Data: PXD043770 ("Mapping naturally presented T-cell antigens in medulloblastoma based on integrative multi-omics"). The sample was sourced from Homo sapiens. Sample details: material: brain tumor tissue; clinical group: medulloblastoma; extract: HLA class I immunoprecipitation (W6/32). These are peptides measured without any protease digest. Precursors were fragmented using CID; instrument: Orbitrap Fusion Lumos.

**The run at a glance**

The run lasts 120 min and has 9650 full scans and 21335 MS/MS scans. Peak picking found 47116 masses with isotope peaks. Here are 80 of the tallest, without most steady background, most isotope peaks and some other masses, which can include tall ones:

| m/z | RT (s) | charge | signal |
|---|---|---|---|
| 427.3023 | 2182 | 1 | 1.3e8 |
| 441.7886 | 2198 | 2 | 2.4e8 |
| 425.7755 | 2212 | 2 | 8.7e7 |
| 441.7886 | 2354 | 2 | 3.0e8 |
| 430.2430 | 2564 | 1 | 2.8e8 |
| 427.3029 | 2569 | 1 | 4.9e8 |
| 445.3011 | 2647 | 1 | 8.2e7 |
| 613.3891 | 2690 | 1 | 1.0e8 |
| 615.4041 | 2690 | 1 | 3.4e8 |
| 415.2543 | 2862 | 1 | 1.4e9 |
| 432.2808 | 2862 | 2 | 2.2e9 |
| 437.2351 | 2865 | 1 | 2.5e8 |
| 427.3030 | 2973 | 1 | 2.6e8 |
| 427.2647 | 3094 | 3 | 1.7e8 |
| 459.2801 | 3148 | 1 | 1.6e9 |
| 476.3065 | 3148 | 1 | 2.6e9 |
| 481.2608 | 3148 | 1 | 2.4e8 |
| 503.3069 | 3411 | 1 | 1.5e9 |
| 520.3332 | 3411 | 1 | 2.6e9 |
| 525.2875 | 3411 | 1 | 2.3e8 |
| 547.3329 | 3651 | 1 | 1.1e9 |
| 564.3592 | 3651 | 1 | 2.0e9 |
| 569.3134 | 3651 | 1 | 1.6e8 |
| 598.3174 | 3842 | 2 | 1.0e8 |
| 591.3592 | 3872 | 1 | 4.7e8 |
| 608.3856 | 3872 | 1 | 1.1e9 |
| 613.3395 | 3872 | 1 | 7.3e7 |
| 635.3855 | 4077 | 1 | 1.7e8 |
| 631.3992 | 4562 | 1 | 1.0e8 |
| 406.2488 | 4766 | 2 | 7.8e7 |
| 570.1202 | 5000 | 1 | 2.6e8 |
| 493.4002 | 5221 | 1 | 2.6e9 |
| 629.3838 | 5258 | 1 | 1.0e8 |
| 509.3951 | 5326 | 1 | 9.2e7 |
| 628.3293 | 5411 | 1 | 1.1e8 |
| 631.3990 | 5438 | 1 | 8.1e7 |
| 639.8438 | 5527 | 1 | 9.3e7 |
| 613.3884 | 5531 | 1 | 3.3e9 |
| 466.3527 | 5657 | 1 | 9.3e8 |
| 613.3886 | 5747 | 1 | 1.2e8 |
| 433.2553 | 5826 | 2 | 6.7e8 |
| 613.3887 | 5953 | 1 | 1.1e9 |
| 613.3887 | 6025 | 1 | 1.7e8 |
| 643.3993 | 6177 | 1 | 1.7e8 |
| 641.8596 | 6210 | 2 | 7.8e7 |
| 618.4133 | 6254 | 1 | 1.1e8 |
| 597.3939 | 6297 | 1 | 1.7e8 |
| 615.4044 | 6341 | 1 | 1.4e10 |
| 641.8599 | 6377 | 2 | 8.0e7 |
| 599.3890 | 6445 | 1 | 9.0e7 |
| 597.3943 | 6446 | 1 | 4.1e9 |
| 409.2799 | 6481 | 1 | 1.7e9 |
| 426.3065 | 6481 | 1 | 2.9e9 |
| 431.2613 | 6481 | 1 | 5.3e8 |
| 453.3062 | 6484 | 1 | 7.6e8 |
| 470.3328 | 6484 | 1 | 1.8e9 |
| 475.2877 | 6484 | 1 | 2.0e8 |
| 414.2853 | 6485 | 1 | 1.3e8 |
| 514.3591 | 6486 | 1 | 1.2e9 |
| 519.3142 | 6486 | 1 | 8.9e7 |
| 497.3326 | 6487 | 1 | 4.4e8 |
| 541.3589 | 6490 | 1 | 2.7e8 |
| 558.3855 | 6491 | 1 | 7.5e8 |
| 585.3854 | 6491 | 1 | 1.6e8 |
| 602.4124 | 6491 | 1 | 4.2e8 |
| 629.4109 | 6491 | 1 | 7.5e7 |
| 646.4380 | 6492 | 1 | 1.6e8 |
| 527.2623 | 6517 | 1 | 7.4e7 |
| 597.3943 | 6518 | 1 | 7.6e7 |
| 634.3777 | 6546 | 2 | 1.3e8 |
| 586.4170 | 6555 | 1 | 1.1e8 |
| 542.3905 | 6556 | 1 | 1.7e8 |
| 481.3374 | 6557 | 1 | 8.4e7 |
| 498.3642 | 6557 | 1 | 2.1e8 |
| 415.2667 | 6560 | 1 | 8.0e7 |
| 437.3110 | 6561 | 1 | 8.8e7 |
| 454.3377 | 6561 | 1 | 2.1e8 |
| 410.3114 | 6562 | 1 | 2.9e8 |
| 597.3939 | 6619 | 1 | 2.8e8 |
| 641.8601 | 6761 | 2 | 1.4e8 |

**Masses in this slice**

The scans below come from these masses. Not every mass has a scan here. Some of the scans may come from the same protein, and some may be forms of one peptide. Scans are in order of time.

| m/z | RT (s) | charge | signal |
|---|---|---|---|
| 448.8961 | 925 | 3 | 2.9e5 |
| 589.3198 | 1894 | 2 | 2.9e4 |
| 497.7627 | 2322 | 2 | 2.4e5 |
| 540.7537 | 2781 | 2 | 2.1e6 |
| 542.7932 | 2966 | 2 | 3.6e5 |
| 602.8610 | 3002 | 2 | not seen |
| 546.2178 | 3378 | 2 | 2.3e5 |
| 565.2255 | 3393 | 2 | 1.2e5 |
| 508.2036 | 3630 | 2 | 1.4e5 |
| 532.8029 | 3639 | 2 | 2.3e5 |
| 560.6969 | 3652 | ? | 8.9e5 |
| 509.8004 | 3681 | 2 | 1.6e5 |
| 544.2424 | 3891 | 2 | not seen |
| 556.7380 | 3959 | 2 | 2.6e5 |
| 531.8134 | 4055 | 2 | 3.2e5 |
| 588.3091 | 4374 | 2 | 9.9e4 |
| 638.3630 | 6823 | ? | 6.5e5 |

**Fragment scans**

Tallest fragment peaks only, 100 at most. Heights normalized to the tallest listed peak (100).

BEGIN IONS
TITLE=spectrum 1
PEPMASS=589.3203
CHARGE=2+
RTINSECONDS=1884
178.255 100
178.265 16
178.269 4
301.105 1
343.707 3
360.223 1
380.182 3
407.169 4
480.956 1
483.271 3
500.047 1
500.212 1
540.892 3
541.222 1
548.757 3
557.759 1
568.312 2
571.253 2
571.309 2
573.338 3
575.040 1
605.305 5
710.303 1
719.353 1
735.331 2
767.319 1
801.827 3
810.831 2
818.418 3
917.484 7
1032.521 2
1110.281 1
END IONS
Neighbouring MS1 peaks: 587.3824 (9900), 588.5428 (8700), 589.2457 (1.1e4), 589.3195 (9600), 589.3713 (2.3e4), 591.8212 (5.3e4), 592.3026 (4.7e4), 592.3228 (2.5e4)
Possible identities:
#1 GRYLDNVVNK | high
Protein: TBC1 domain family member 9B (TBC1D9B, Q66K14)
Peak annotations:
y3: 360.223
y5: 573.338
b5: 605.305
b6: 719.353
b7: 818.418
b8: 917.484

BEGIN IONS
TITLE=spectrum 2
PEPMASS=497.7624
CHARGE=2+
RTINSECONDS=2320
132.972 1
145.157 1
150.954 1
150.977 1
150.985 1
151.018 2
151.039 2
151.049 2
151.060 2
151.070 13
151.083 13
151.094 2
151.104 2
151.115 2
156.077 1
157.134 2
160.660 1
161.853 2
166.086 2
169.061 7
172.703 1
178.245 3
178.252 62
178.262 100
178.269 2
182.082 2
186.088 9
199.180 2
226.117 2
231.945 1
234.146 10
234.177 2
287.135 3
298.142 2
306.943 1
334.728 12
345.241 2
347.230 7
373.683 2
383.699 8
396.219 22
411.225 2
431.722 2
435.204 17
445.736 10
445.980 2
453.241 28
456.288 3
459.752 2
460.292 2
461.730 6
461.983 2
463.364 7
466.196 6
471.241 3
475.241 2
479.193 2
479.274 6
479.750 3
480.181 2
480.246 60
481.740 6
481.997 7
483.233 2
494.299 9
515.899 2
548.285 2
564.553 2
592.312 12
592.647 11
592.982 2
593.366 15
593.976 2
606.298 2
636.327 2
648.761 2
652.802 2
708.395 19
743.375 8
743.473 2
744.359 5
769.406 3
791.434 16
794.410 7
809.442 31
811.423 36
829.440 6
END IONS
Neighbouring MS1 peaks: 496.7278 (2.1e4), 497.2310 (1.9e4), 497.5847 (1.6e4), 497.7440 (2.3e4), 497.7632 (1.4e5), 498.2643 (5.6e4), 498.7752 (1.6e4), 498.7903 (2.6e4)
Possible identities:
#1 ANTDVFLSK | very high
Protein: Peroxiredoxin-like 2A (PRXL2A, Q9BRX8)
Peak annotations:
b2-NH3: 169.061
b2: 186.088
y2: 234.146
b3: 287.135
y3: 347.230
y7-H2O^2+: 396.219
y8-H2O^2+: 453.241
y4: 494.299
y5: 593.366
y6: 708.395
b7-H2O: 743.375
b7-NH3: 744.359
y7-H2O: 791.434
y7: 809.442

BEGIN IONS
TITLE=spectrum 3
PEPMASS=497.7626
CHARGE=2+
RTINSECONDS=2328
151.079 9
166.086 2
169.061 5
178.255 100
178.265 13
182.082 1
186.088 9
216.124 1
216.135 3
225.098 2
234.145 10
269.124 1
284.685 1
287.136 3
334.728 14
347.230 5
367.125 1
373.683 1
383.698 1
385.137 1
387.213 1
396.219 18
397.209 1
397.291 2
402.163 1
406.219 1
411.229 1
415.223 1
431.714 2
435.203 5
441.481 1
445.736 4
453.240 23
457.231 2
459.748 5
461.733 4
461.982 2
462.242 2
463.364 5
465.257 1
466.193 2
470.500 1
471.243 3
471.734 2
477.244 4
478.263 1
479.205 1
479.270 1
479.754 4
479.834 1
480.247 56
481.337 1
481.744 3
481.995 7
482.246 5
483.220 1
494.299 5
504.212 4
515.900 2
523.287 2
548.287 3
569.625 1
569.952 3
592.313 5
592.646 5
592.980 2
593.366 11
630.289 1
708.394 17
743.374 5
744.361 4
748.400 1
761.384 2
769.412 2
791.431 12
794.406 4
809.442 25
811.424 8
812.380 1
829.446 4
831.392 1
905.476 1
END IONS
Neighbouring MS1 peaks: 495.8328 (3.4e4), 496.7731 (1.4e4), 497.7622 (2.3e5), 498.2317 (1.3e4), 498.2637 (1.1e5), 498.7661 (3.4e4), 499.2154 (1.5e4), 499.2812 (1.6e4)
The same precursor as scan 2 and at about the same time. Recurring here: scan 2's b2, b3, y2, y3, y4, y5, y6 and y7.
Possible identities:
#1 ANTDVFLSK | very high
Protein: Peroxiredoxin-like 2A (PRXL2A, Q9BRX8)
Peak annotations:
b2-NH3: 169.061
b2: 186.088
y2-H2O: 216.135
y2: 234.145
b3-H2O: 269.124
b3: 287.136
y3: 347.230
b4-NH3: 385.137
y7-H2O^2+: 396.219
b4: 402.163
y8-H2O^2+: 453.240
y8^2+: 462.242
b5-H2O: 483.220
y4: 494.299
y5: 593.366
b6-H2O: 630.289
y6: 708.394
b7-H2O: 743.374
b7-NH3: 744.361
b7: 761.384
y7-H2O: 791.431
y7: 809.442
b8-NH3: 831.392
y8-H2O: 905.476

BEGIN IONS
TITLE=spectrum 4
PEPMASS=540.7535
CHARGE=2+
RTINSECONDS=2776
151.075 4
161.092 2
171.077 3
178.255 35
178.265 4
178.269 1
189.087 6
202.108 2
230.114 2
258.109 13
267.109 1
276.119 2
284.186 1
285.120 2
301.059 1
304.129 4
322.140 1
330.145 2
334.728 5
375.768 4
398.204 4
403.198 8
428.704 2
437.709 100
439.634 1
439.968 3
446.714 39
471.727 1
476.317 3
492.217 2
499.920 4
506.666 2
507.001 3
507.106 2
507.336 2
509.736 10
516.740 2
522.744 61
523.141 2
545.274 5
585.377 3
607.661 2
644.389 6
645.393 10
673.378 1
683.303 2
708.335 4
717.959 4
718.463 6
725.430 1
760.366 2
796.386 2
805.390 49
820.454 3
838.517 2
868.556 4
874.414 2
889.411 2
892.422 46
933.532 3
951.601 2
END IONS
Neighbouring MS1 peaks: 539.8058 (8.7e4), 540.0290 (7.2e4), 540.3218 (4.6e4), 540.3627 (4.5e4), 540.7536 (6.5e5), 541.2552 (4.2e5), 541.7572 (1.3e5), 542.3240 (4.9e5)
Possible identities:
#1 STSPYFLEH | very high
Protein: Tetraspanin-7 (TSPAN7, P41732)
Peak annotations:
a2: 161.092
b2-H2O: 171.077
b2: 189.087
b3-H2O: 258.109
y2-H2O: 267.109
b3: 276.119
y2: 285.120
y3: 398.204
y6^2+: 403.198
y7-H2O^2+: 437.709
y7^2+: 446.714
y4: 545.274
b6: 683.303
y5: 708.335
b7: 796.386
y6: 805.390
y7-H2O: 874.414
y7: 892.422

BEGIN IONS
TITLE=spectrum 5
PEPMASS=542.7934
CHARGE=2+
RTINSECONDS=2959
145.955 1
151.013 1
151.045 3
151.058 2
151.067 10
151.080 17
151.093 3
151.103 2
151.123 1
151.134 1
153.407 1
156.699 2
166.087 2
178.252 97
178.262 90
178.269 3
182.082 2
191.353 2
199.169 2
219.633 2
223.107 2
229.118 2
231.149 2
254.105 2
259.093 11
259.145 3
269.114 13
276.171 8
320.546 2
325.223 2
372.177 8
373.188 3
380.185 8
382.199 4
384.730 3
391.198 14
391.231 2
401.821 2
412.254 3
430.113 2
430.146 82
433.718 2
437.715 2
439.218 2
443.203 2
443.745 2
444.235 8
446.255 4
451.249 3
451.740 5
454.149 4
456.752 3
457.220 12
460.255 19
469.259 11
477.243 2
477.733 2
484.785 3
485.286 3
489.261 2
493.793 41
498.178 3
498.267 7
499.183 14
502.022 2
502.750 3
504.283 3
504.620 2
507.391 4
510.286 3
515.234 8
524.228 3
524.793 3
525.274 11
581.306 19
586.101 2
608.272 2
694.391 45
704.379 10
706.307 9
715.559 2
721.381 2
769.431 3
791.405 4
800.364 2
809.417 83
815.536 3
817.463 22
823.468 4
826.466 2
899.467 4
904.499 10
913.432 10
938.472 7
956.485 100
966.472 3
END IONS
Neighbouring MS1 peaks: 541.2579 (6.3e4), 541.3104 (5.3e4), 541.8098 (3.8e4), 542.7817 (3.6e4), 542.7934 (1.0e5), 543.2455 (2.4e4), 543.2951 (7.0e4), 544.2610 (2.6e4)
Possible identities:
#1 KFDLSRATF | high
Protein: Protein kinase C theta type (PRKCQ, Q04759)
Peak annotations:
y1: 166.087
b2-NH3: 259.145
b2: 276.171
b3-H2O: 373.188
b3: 391.198
b8-H2O^2+: 451.249
b8-NH3^2+: 451.740
b8^2+: 460.255
y4-NH3: 477.243
b4: 504.283
y5: 581.306
y6: 694.391
y7-H2O: 791.405
y7: 809.417
y8-H2O: 938.472
y8: 956.485
Probable co-eluting peptide: SVM(+15.99)RLTISY (2+), giving y1 182.082, y2 269.114, y3 382.199, b6 704.379, b7 817.463, y7 899.467, b8 904.499

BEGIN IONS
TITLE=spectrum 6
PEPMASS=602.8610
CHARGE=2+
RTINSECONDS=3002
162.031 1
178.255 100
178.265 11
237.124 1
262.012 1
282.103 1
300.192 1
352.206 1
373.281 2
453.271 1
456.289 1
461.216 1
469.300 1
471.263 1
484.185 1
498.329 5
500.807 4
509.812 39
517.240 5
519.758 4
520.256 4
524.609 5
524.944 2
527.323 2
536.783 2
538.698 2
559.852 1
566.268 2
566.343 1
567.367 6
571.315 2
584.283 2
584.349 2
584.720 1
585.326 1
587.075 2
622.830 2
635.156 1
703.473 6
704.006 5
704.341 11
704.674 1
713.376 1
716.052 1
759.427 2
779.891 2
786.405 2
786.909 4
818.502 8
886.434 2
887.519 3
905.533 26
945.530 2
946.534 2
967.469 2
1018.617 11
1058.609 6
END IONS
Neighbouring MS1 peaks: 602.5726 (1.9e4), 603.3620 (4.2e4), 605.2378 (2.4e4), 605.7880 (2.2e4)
Possible identities:
#1 SVISDTTKLLK | very high
Protein: Phospholipid phosphatase-related protein type 3 (PLPPR3, Q6T4P5)
Peak annotations:
b3: 300.192
y3: 373.281
y8^2+: 453.271
y9-H2O^2+: 500.807
y9^2+: 509.812
y6: 703.473
b7: 704.341
y7: 818.502
y8-H2O: 887.519
y8: 905.533
b9: 945.530
b9 iso1: 946.534
y9: 1018.617
b10: 1058.609

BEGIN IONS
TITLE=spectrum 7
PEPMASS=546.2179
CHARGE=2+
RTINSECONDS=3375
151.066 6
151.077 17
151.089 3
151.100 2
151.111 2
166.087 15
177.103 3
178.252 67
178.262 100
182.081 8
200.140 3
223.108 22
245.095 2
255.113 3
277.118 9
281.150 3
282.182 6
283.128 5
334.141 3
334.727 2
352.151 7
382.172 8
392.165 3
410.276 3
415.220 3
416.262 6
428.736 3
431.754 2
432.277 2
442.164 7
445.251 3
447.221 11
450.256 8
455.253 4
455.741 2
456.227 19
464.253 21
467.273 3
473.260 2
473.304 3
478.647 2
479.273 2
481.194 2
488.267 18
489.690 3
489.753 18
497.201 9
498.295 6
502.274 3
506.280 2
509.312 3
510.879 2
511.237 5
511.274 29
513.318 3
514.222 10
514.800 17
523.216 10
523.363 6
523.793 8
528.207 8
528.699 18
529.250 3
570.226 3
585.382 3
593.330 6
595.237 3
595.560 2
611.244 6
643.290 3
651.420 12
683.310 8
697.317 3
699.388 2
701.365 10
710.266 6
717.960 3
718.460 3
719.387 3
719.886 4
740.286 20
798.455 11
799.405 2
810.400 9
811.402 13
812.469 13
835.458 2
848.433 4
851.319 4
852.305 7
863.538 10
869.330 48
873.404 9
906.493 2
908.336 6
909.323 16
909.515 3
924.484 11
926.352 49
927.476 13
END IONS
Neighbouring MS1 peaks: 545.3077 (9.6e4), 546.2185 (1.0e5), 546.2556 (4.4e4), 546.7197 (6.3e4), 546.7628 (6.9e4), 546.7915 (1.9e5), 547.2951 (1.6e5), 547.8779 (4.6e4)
Possible identities:
#1 (-17.03)-QGVNDNEEGF | very high
Protein: Fibrinogen beta chain (FGB, P02675)
Peak annotations:
y1: 166.087
y2: 223.108
y3-H2O: 334.141
y3: 352.151
b4: 382.172
y4: 481.194
b5: 497.201
y5: 595.237
b6: 611.244
y6: 710.266
b7: 740.286
b8-H2O: 851.319
b8-NH3: 852.305
b8: 869.330
b9-H2O: 908.336
b9-NH3: 909.323
b9: 926.352
Probable co-eluting peptide: APLKLQM(+15.99)EF (2+), giving b3 282.182, b4 410.276, y3 442.164, b5 523.363, y4 570.226, b6 651.420, y5 683.310, b7 798.455, y6 811.402, y7 924.484

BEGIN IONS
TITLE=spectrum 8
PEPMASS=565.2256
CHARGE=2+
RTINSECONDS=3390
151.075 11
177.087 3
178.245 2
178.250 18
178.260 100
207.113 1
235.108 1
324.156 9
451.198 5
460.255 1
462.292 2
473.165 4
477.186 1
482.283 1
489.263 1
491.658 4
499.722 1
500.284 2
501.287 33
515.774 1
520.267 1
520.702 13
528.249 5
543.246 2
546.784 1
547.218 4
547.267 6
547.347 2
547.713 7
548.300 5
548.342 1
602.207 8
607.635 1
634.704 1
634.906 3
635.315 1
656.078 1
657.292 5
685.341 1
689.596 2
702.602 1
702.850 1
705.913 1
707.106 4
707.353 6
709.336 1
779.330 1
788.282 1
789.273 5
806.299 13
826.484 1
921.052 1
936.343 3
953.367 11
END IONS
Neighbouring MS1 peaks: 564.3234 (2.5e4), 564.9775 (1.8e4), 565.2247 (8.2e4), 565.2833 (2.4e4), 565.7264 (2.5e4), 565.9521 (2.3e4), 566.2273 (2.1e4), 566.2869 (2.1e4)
Possible identities:
#1 NDNEEGFFSA | high
Protein: Fibrinogen beta chain (FGB, P02675)
Peak annotations:
y2: 177.087
y3: 324.156
b4: 473.165
y5: 528.249
b5: 602.207
y6: 657.292
b7-H2O: 788.282
b7-NH3: 789.273
b7: 806.299
b8-NH3: 936.343
b8: 953.367

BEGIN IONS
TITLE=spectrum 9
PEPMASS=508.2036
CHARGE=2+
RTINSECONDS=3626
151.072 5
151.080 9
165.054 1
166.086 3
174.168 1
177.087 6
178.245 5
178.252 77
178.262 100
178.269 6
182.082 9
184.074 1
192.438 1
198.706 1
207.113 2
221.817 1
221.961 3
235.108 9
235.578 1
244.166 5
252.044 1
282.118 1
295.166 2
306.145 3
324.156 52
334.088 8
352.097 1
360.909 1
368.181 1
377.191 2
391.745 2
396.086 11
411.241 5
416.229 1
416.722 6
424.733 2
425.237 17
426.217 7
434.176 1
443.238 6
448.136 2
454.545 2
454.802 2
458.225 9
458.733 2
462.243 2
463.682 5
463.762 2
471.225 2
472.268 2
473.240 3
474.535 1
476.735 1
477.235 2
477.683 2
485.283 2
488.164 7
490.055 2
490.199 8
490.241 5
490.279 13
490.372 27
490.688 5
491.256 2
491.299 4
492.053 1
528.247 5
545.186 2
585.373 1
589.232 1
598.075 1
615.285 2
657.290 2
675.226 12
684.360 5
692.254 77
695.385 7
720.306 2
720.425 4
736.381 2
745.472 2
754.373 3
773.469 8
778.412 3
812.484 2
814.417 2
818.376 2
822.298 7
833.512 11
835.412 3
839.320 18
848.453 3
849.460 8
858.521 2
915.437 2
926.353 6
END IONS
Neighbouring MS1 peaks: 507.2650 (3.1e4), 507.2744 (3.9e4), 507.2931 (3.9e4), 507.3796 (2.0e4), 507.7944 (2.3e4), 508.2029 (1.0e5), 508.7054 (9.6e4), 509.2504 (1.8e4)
Relative to scan 8, the neutral mass is about 114.04 Da lighter. Recurring here: that scan's y2, y3, y5 and y6. Shifted by that mass: that scan's b5 to 488.164 (b4 here), b7 to 692.254 (b6 here), b8 to 839.320 (b7 here).
Possible identities:
#1 DNEEGFFSA | very high
Protein: Fibrinogen beta chain (FGB, P02675)
Peak annotations:
y2: 177.087
y3-H2O: 306.145
y3: 324.156
y4: 471.225
b4: 488.164
y5: 528.247
b5: 545.186
y6: 657.290
b6-NH3: 675.226
b6: 692.254
b7-NH3: 822.298
b7: 839.320
b8: 926.353

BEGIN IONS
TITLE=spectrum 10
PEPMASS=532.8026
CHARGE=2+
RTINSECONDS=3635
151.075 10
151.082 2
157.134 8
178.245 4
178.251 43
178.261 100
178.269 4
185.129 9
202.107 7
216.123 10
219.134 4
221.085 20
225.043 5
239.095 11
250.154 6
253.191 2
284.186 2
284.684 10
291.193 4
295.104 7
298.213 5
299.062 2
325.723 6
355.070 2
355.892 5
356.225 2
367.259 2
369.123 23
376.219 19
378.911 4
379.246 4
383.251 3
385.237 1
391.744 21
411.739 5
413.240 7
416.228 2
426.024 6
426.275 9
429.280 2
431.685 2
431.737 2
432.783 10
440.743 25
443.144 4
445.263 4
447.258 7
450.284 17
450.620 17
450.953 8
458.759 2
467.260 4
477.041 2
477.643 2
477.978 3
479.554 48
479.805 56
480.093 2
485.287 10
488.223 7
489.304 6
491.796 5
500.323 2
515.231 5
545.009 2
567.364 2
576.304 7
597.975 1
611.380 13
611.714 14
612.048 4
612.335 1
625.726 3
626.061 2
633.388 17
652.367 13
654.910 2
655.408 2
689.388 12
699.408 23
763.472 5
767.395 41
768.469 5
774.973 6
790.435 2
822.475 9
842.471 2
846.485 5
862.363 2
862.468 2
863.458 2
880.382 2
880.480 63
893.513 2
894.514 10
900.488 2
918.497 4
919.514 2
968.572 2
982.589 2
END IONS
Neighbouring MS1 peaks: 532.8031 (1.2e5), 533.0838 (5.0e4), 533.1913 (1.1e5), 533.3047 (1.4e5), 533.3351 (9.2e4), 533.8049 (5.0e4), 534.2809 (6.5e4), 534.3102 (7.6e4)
Possible identities:
#1 ALIDYLTQK | very high
Protein: Vam6/Vps39-like protein (VPS39, Q96JC1)
Peak annotations:
a2: 157.134
b2: 185.129
b3: 298.213
y3: 376.219
b4: 413.240
y7-H2O^2+: 431.737
y7^2+: 440.743
y4: 489.304
b5: 576.304
y5: 652.367
b6: 689.388
y6: 767.395
b7: 790.435
y7-H2O: 862.468
y7-NH3: 863.458
y7: 880.480
b8-H2O: 900.488
b8: 918.497

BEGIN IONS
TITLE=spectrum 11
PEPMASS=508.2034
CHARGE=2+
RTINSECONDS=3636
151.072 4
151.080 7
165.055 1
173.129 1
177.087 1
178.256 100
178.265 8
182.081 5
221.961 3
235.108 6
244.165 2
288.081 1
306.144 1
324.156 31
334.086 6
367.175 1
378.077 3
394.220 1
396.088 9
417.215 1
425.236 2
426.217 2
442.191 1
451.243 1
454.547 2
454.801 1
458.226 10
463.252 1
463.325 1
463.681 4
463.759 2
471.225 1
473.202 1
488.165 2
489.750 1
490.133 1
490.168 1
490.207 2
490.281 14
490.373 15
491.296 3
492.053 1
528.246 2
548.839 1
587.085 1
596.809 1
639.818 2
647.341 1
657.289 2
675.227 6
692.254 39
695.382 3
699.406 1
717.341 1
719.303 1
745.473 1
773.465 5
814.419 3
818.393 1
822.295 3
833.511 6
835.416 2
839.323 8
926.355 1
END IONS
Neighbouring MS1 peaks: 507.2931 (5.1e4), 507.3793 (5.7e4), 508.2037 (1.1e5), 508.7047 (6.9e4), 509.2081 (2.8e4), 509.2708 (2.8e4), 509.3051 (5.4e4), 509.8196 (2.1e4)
The same precursor as scan 9 and at about the same time. The peaks in common include that scan's b6, b7, b8, y2, y3, y4, y5 and y6.
Possible identities:
#1 DNEEGFFSA | very high
Protein: Fibrinogen beta chain (FGB, P02675)
Peak annotations:
y2: 177.087
y3-H2O: 306.144
y3: 324.156
y4: 471.225
b4: 488.165
y5: 528.246
y6: 657.289
b6-NH3: 675.227
b6: 692.254
b7-NH3: 822.295
b7: 839.323
b8: 926.355

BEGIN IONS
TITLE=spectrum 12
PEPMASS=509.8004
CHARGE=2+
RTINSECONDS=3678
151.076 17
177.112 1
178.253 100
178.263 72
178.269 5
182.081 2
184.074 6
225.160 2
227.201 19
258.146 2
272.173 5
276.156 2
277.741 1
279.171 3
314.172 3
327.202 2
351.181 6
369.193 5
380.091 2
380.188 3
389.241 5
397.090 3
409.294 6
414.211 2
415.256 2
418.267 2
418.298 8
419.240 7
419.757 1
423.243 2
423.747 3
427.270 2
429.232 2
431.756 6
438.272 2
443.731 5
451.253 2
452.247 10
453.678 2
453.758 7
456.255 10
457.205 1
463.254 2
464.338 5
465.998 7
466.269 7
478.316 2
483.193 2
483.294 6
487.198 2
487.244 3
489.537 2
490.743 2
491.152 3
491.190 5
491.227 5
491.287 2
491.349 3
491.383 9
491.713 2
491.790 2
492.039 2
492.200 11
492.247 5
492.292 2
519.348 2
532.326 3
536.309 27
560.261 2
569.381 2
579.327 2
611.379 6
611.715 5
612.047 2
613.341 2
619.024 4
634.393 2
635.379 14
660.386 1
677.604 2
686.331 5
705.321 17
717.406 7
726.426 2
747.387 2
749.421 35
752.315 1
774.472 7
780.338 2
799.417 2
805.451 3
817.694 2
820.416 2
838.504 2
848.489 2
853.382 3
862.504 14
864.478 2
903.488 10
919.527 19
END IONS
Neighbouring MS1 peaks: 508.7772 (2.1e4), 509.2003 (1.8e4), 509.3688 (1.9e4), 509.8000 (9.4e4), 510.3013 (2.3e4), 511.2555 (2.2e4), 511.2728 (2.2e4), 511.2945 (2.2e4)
Possible identities:
#1 VGLNVFLEK | very high
Protein: Signal recognition particle 19 kDa protein (SRP19, P09132)
Peak annotations:
y2-H2O: 258.146
y2: 276.156
LNV internal: 327.202
y3: 389.241
y7-NH3^2+: 423.243
y7^2+: 431.756
b5-NH3: 466.269
b5: 483.294
y4: 536.309
b6-NH3: 613.341
y5: 635.379
b7-NH3: 726.426
y6: 749.421
y7: 862.504
y8: 919.527

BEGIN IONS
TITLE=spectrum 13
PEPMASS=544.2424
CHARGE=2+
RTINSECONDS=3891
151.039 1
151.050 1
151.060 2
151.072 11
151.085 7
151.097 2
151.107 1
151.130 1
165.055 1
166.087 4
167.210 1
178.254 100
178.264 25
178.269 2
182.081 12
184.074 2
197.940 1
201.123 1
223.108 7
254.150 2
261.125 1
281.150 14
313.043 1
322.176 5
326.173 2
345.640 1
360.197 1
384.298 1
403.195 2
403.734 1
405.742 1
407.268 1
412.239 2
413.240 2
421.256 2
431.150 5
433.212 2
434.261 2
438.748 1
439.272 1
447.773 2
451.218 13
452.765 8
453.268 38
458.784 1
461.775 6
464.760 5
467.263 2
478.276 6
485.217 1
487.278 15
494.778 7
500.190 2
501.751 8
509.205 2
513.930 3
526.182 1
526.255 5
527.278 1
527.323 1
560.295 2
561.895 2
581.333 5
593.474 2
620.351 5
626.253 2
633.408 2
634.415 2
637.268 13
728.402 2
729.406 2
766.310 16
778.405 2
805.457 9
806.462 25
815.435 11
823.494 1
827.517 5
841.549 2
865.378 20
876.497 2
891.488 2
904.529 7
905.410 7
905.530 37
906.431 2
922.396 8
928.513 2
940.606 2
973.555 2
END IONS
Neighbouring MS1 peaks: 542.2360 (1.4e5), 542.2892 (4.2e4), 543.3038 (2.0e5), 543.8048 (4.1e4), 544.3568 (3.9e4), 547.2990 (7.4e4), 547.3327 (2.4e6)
Possible identities:
#1 VFDM(+15.99)GAEVGF | very high
Protein: Ornithine decarboxylase (ODC1, P11926)
Peak annotations:
y1: 166.087
y2: 223.108
y3: 322.176
y4-H2O: 433.212
y4: 451.218
b4: 509.205
b6: 637.268
b7: 766.310
b8: 865.378
b9: 922.396

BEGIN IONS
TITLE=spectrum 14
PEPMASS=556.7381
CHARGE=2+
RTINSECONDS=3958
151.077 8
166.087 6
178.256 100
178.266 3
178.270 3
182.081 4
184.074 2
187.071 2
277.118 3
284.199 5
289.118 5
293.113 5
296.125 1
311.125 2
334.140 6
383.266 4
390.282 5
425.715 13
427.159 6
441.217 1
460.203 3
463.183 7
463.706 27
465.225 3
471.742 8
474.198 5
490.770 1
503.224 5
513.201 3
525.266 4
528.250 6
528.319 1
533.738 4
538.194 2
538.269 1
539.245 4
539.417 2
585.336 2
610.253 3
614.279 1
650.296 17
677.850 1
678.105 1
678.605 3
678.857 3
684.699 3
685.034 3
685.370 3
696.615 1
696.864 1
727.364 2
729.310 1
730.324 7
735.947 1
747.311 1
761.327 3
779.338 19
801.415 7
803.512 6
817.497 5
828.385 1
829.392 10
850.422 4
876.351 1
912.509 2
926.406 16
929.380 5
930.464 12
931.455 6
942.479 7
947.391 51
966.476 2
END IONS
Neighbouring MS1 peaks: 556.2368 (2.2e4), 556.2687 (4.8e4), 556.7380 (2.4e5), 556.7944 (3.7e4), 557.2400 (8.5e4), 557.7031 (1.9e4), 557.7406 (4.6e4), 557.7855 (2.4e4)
Possible identities:
#1 DAFEFHEAF | very high
Protein: Trifunctional enzyme subunit beta, mitochondrial (HADHB, P55084)
Peak annotations:
y1: 166.087
b2: 187.071
b3: 334.140
b4: 463.183
y7^2+: 463.706
b8^2+: 474.198
y4: 503.224
b5: 610.253
y5: 650.296
b6: 747.311
y6-H2O: 761.327
y6: 779.338
b7: 876.351
y7: 926.406
b8-H2O: 929.380
b8: 947.391

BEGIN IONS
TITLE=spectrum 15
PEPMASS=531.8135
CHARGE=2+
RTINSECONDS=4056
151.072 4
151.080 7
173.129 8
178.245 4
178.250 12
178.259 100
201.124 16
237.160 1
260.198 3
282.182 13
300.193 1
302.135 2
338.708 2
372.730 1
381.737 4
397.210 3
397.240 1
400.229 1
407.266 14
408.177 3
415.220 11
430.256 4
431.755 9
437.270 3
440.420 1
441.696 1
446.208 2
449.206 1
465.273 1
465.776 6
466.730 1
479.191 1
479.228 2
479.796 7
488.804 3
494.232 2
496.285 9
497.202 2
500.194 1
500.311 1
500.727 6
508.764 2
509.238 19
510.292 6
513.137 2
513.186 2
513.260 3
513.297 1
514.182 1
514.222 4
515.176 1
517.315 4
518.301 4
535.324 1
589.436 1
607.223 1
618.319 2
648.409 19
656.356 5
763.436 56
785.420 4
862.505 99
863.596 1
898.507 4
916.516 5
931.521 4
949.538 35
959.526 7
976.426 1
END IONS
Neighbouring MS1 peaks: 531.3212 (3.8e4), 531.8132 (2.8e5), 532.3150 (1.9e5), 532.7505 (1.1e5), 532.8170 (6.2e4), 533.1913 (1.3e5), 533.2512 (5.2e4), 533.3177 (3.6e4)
Possible identities:
#1 ISVDAAVKFI | very high
Protein: Cilia- and flagella-associated protein 54 (CFAP54, Q96N23)
Peak annotations:
a2: 173.129
b2: 201.124
b3-H2O: 282.182
b3: 300.193
SVD internal: 302.135
b4-H2O: 397.210
y3: 407.266
b4: 415.220
y8^2+: 431.755
y6: 648.409
y7: 763.436
y8: 862.505
b9: 931.521
y9: 949.538

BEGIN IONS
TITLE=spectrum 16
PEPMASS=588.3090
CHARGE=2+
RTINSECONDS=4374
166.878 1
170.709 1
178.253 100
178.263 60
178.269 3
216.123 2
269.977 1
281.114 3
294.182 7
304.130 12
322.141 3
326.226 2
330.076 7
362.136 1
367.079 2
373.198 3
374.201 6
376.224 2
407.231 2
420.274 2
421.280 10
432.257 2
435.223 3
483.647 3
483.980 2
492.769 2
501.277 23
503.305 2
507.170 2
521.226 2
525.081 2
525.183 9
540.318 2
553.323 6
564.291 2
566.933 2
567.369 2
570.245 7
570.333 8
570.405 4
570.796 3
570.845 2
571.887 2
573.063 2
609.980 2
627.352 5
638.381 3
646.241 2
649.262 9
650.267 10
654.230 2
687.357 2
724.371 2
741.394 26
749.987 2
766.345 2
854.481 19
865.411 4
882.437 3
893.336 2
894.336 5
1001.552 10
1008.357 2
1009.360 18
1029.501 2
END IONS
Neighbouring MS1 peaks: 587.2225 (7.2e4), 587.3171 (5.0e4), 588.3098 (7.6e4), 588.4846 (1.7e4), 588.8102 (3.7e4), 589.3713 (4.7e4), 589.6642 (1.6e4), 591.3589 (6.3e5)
Possible identities:
#1 SSFLNSFVFK | very high
Protein: Ubiquitin-protein ligase E3B (UBE3B, Q7Z3V4)
Peak annotations:
y2: 294.182
b3-H2O: 304.130
b3: 322.141
y3-NH3: 376.224
a4: 407.231
b4: 435.223
y8^2+: 501.277
y4: 540.318
y5: 627.352
y6-NH3: 724.371
y6: 741.394
b7-NH3: 766.345
y7: 854.481
b8-NH3: 865.411
b8: 882.437
y8: 1001.552
b9: 1029.501

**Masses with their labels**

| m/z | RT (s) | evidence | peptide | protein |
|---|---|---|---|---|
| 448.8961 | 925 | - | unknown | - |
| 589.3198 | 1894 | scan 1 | GRYLDNVVNK | TBC1D9B |
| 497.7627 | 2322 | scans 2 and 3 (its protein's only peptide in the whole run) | ANTDVFLSK | PRXL2A (rests on one peptide) |
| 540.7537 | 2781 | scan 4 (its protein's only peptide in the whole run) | STSPYFLEH | TSPAN7 (rests on one peptide) |
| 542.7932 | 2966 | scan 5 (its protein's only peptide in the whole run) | KFDLSRATF | PRKCQ (rests on one peptide) |
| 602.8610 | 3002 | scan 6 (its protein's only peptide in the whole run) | SVISDTTKLLK | PLPPR3 (rests on one peptide) |
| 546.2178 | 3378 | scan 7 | (-17.03)-QGVNDNEEGF | FGB |
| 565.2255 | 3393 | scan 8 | NDNEEGFFSA | FGB |
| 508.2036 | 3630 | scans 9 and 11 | DNEEGFFSA | FGB |
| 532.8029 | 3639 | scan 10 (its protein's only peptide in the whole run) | ALIDYLTQK | VPS39 (rests on one peptide) |
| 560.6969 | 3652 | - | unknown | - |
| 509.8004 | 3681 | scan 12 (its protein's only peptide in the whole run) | VGLNVFLEK | SRP19 (rests on one peptide) |
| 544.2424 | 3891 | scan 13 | VFDM(+15.99)GAEVGF | ODC1 |
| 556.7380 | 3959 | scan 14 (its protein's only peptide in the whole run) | DAFEFHEAF | HADHB (rests on one peptide) |
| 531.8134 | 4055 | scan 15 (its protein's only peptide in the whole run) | ISVDAAVKFI | CFAP54 (rests on one peptide) |
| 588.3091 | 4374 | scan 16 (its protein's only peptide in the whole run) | SSFLNSFVFK | UBE3B (rests on one peptide) |
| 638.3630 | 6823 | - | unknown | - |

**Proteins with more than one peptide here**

- Scans 7, 8, 9 and 11: 3 peptides of Fibrinogen beta chain (FGB, P02675). These scans cover residues 31-43 of its 491 residues.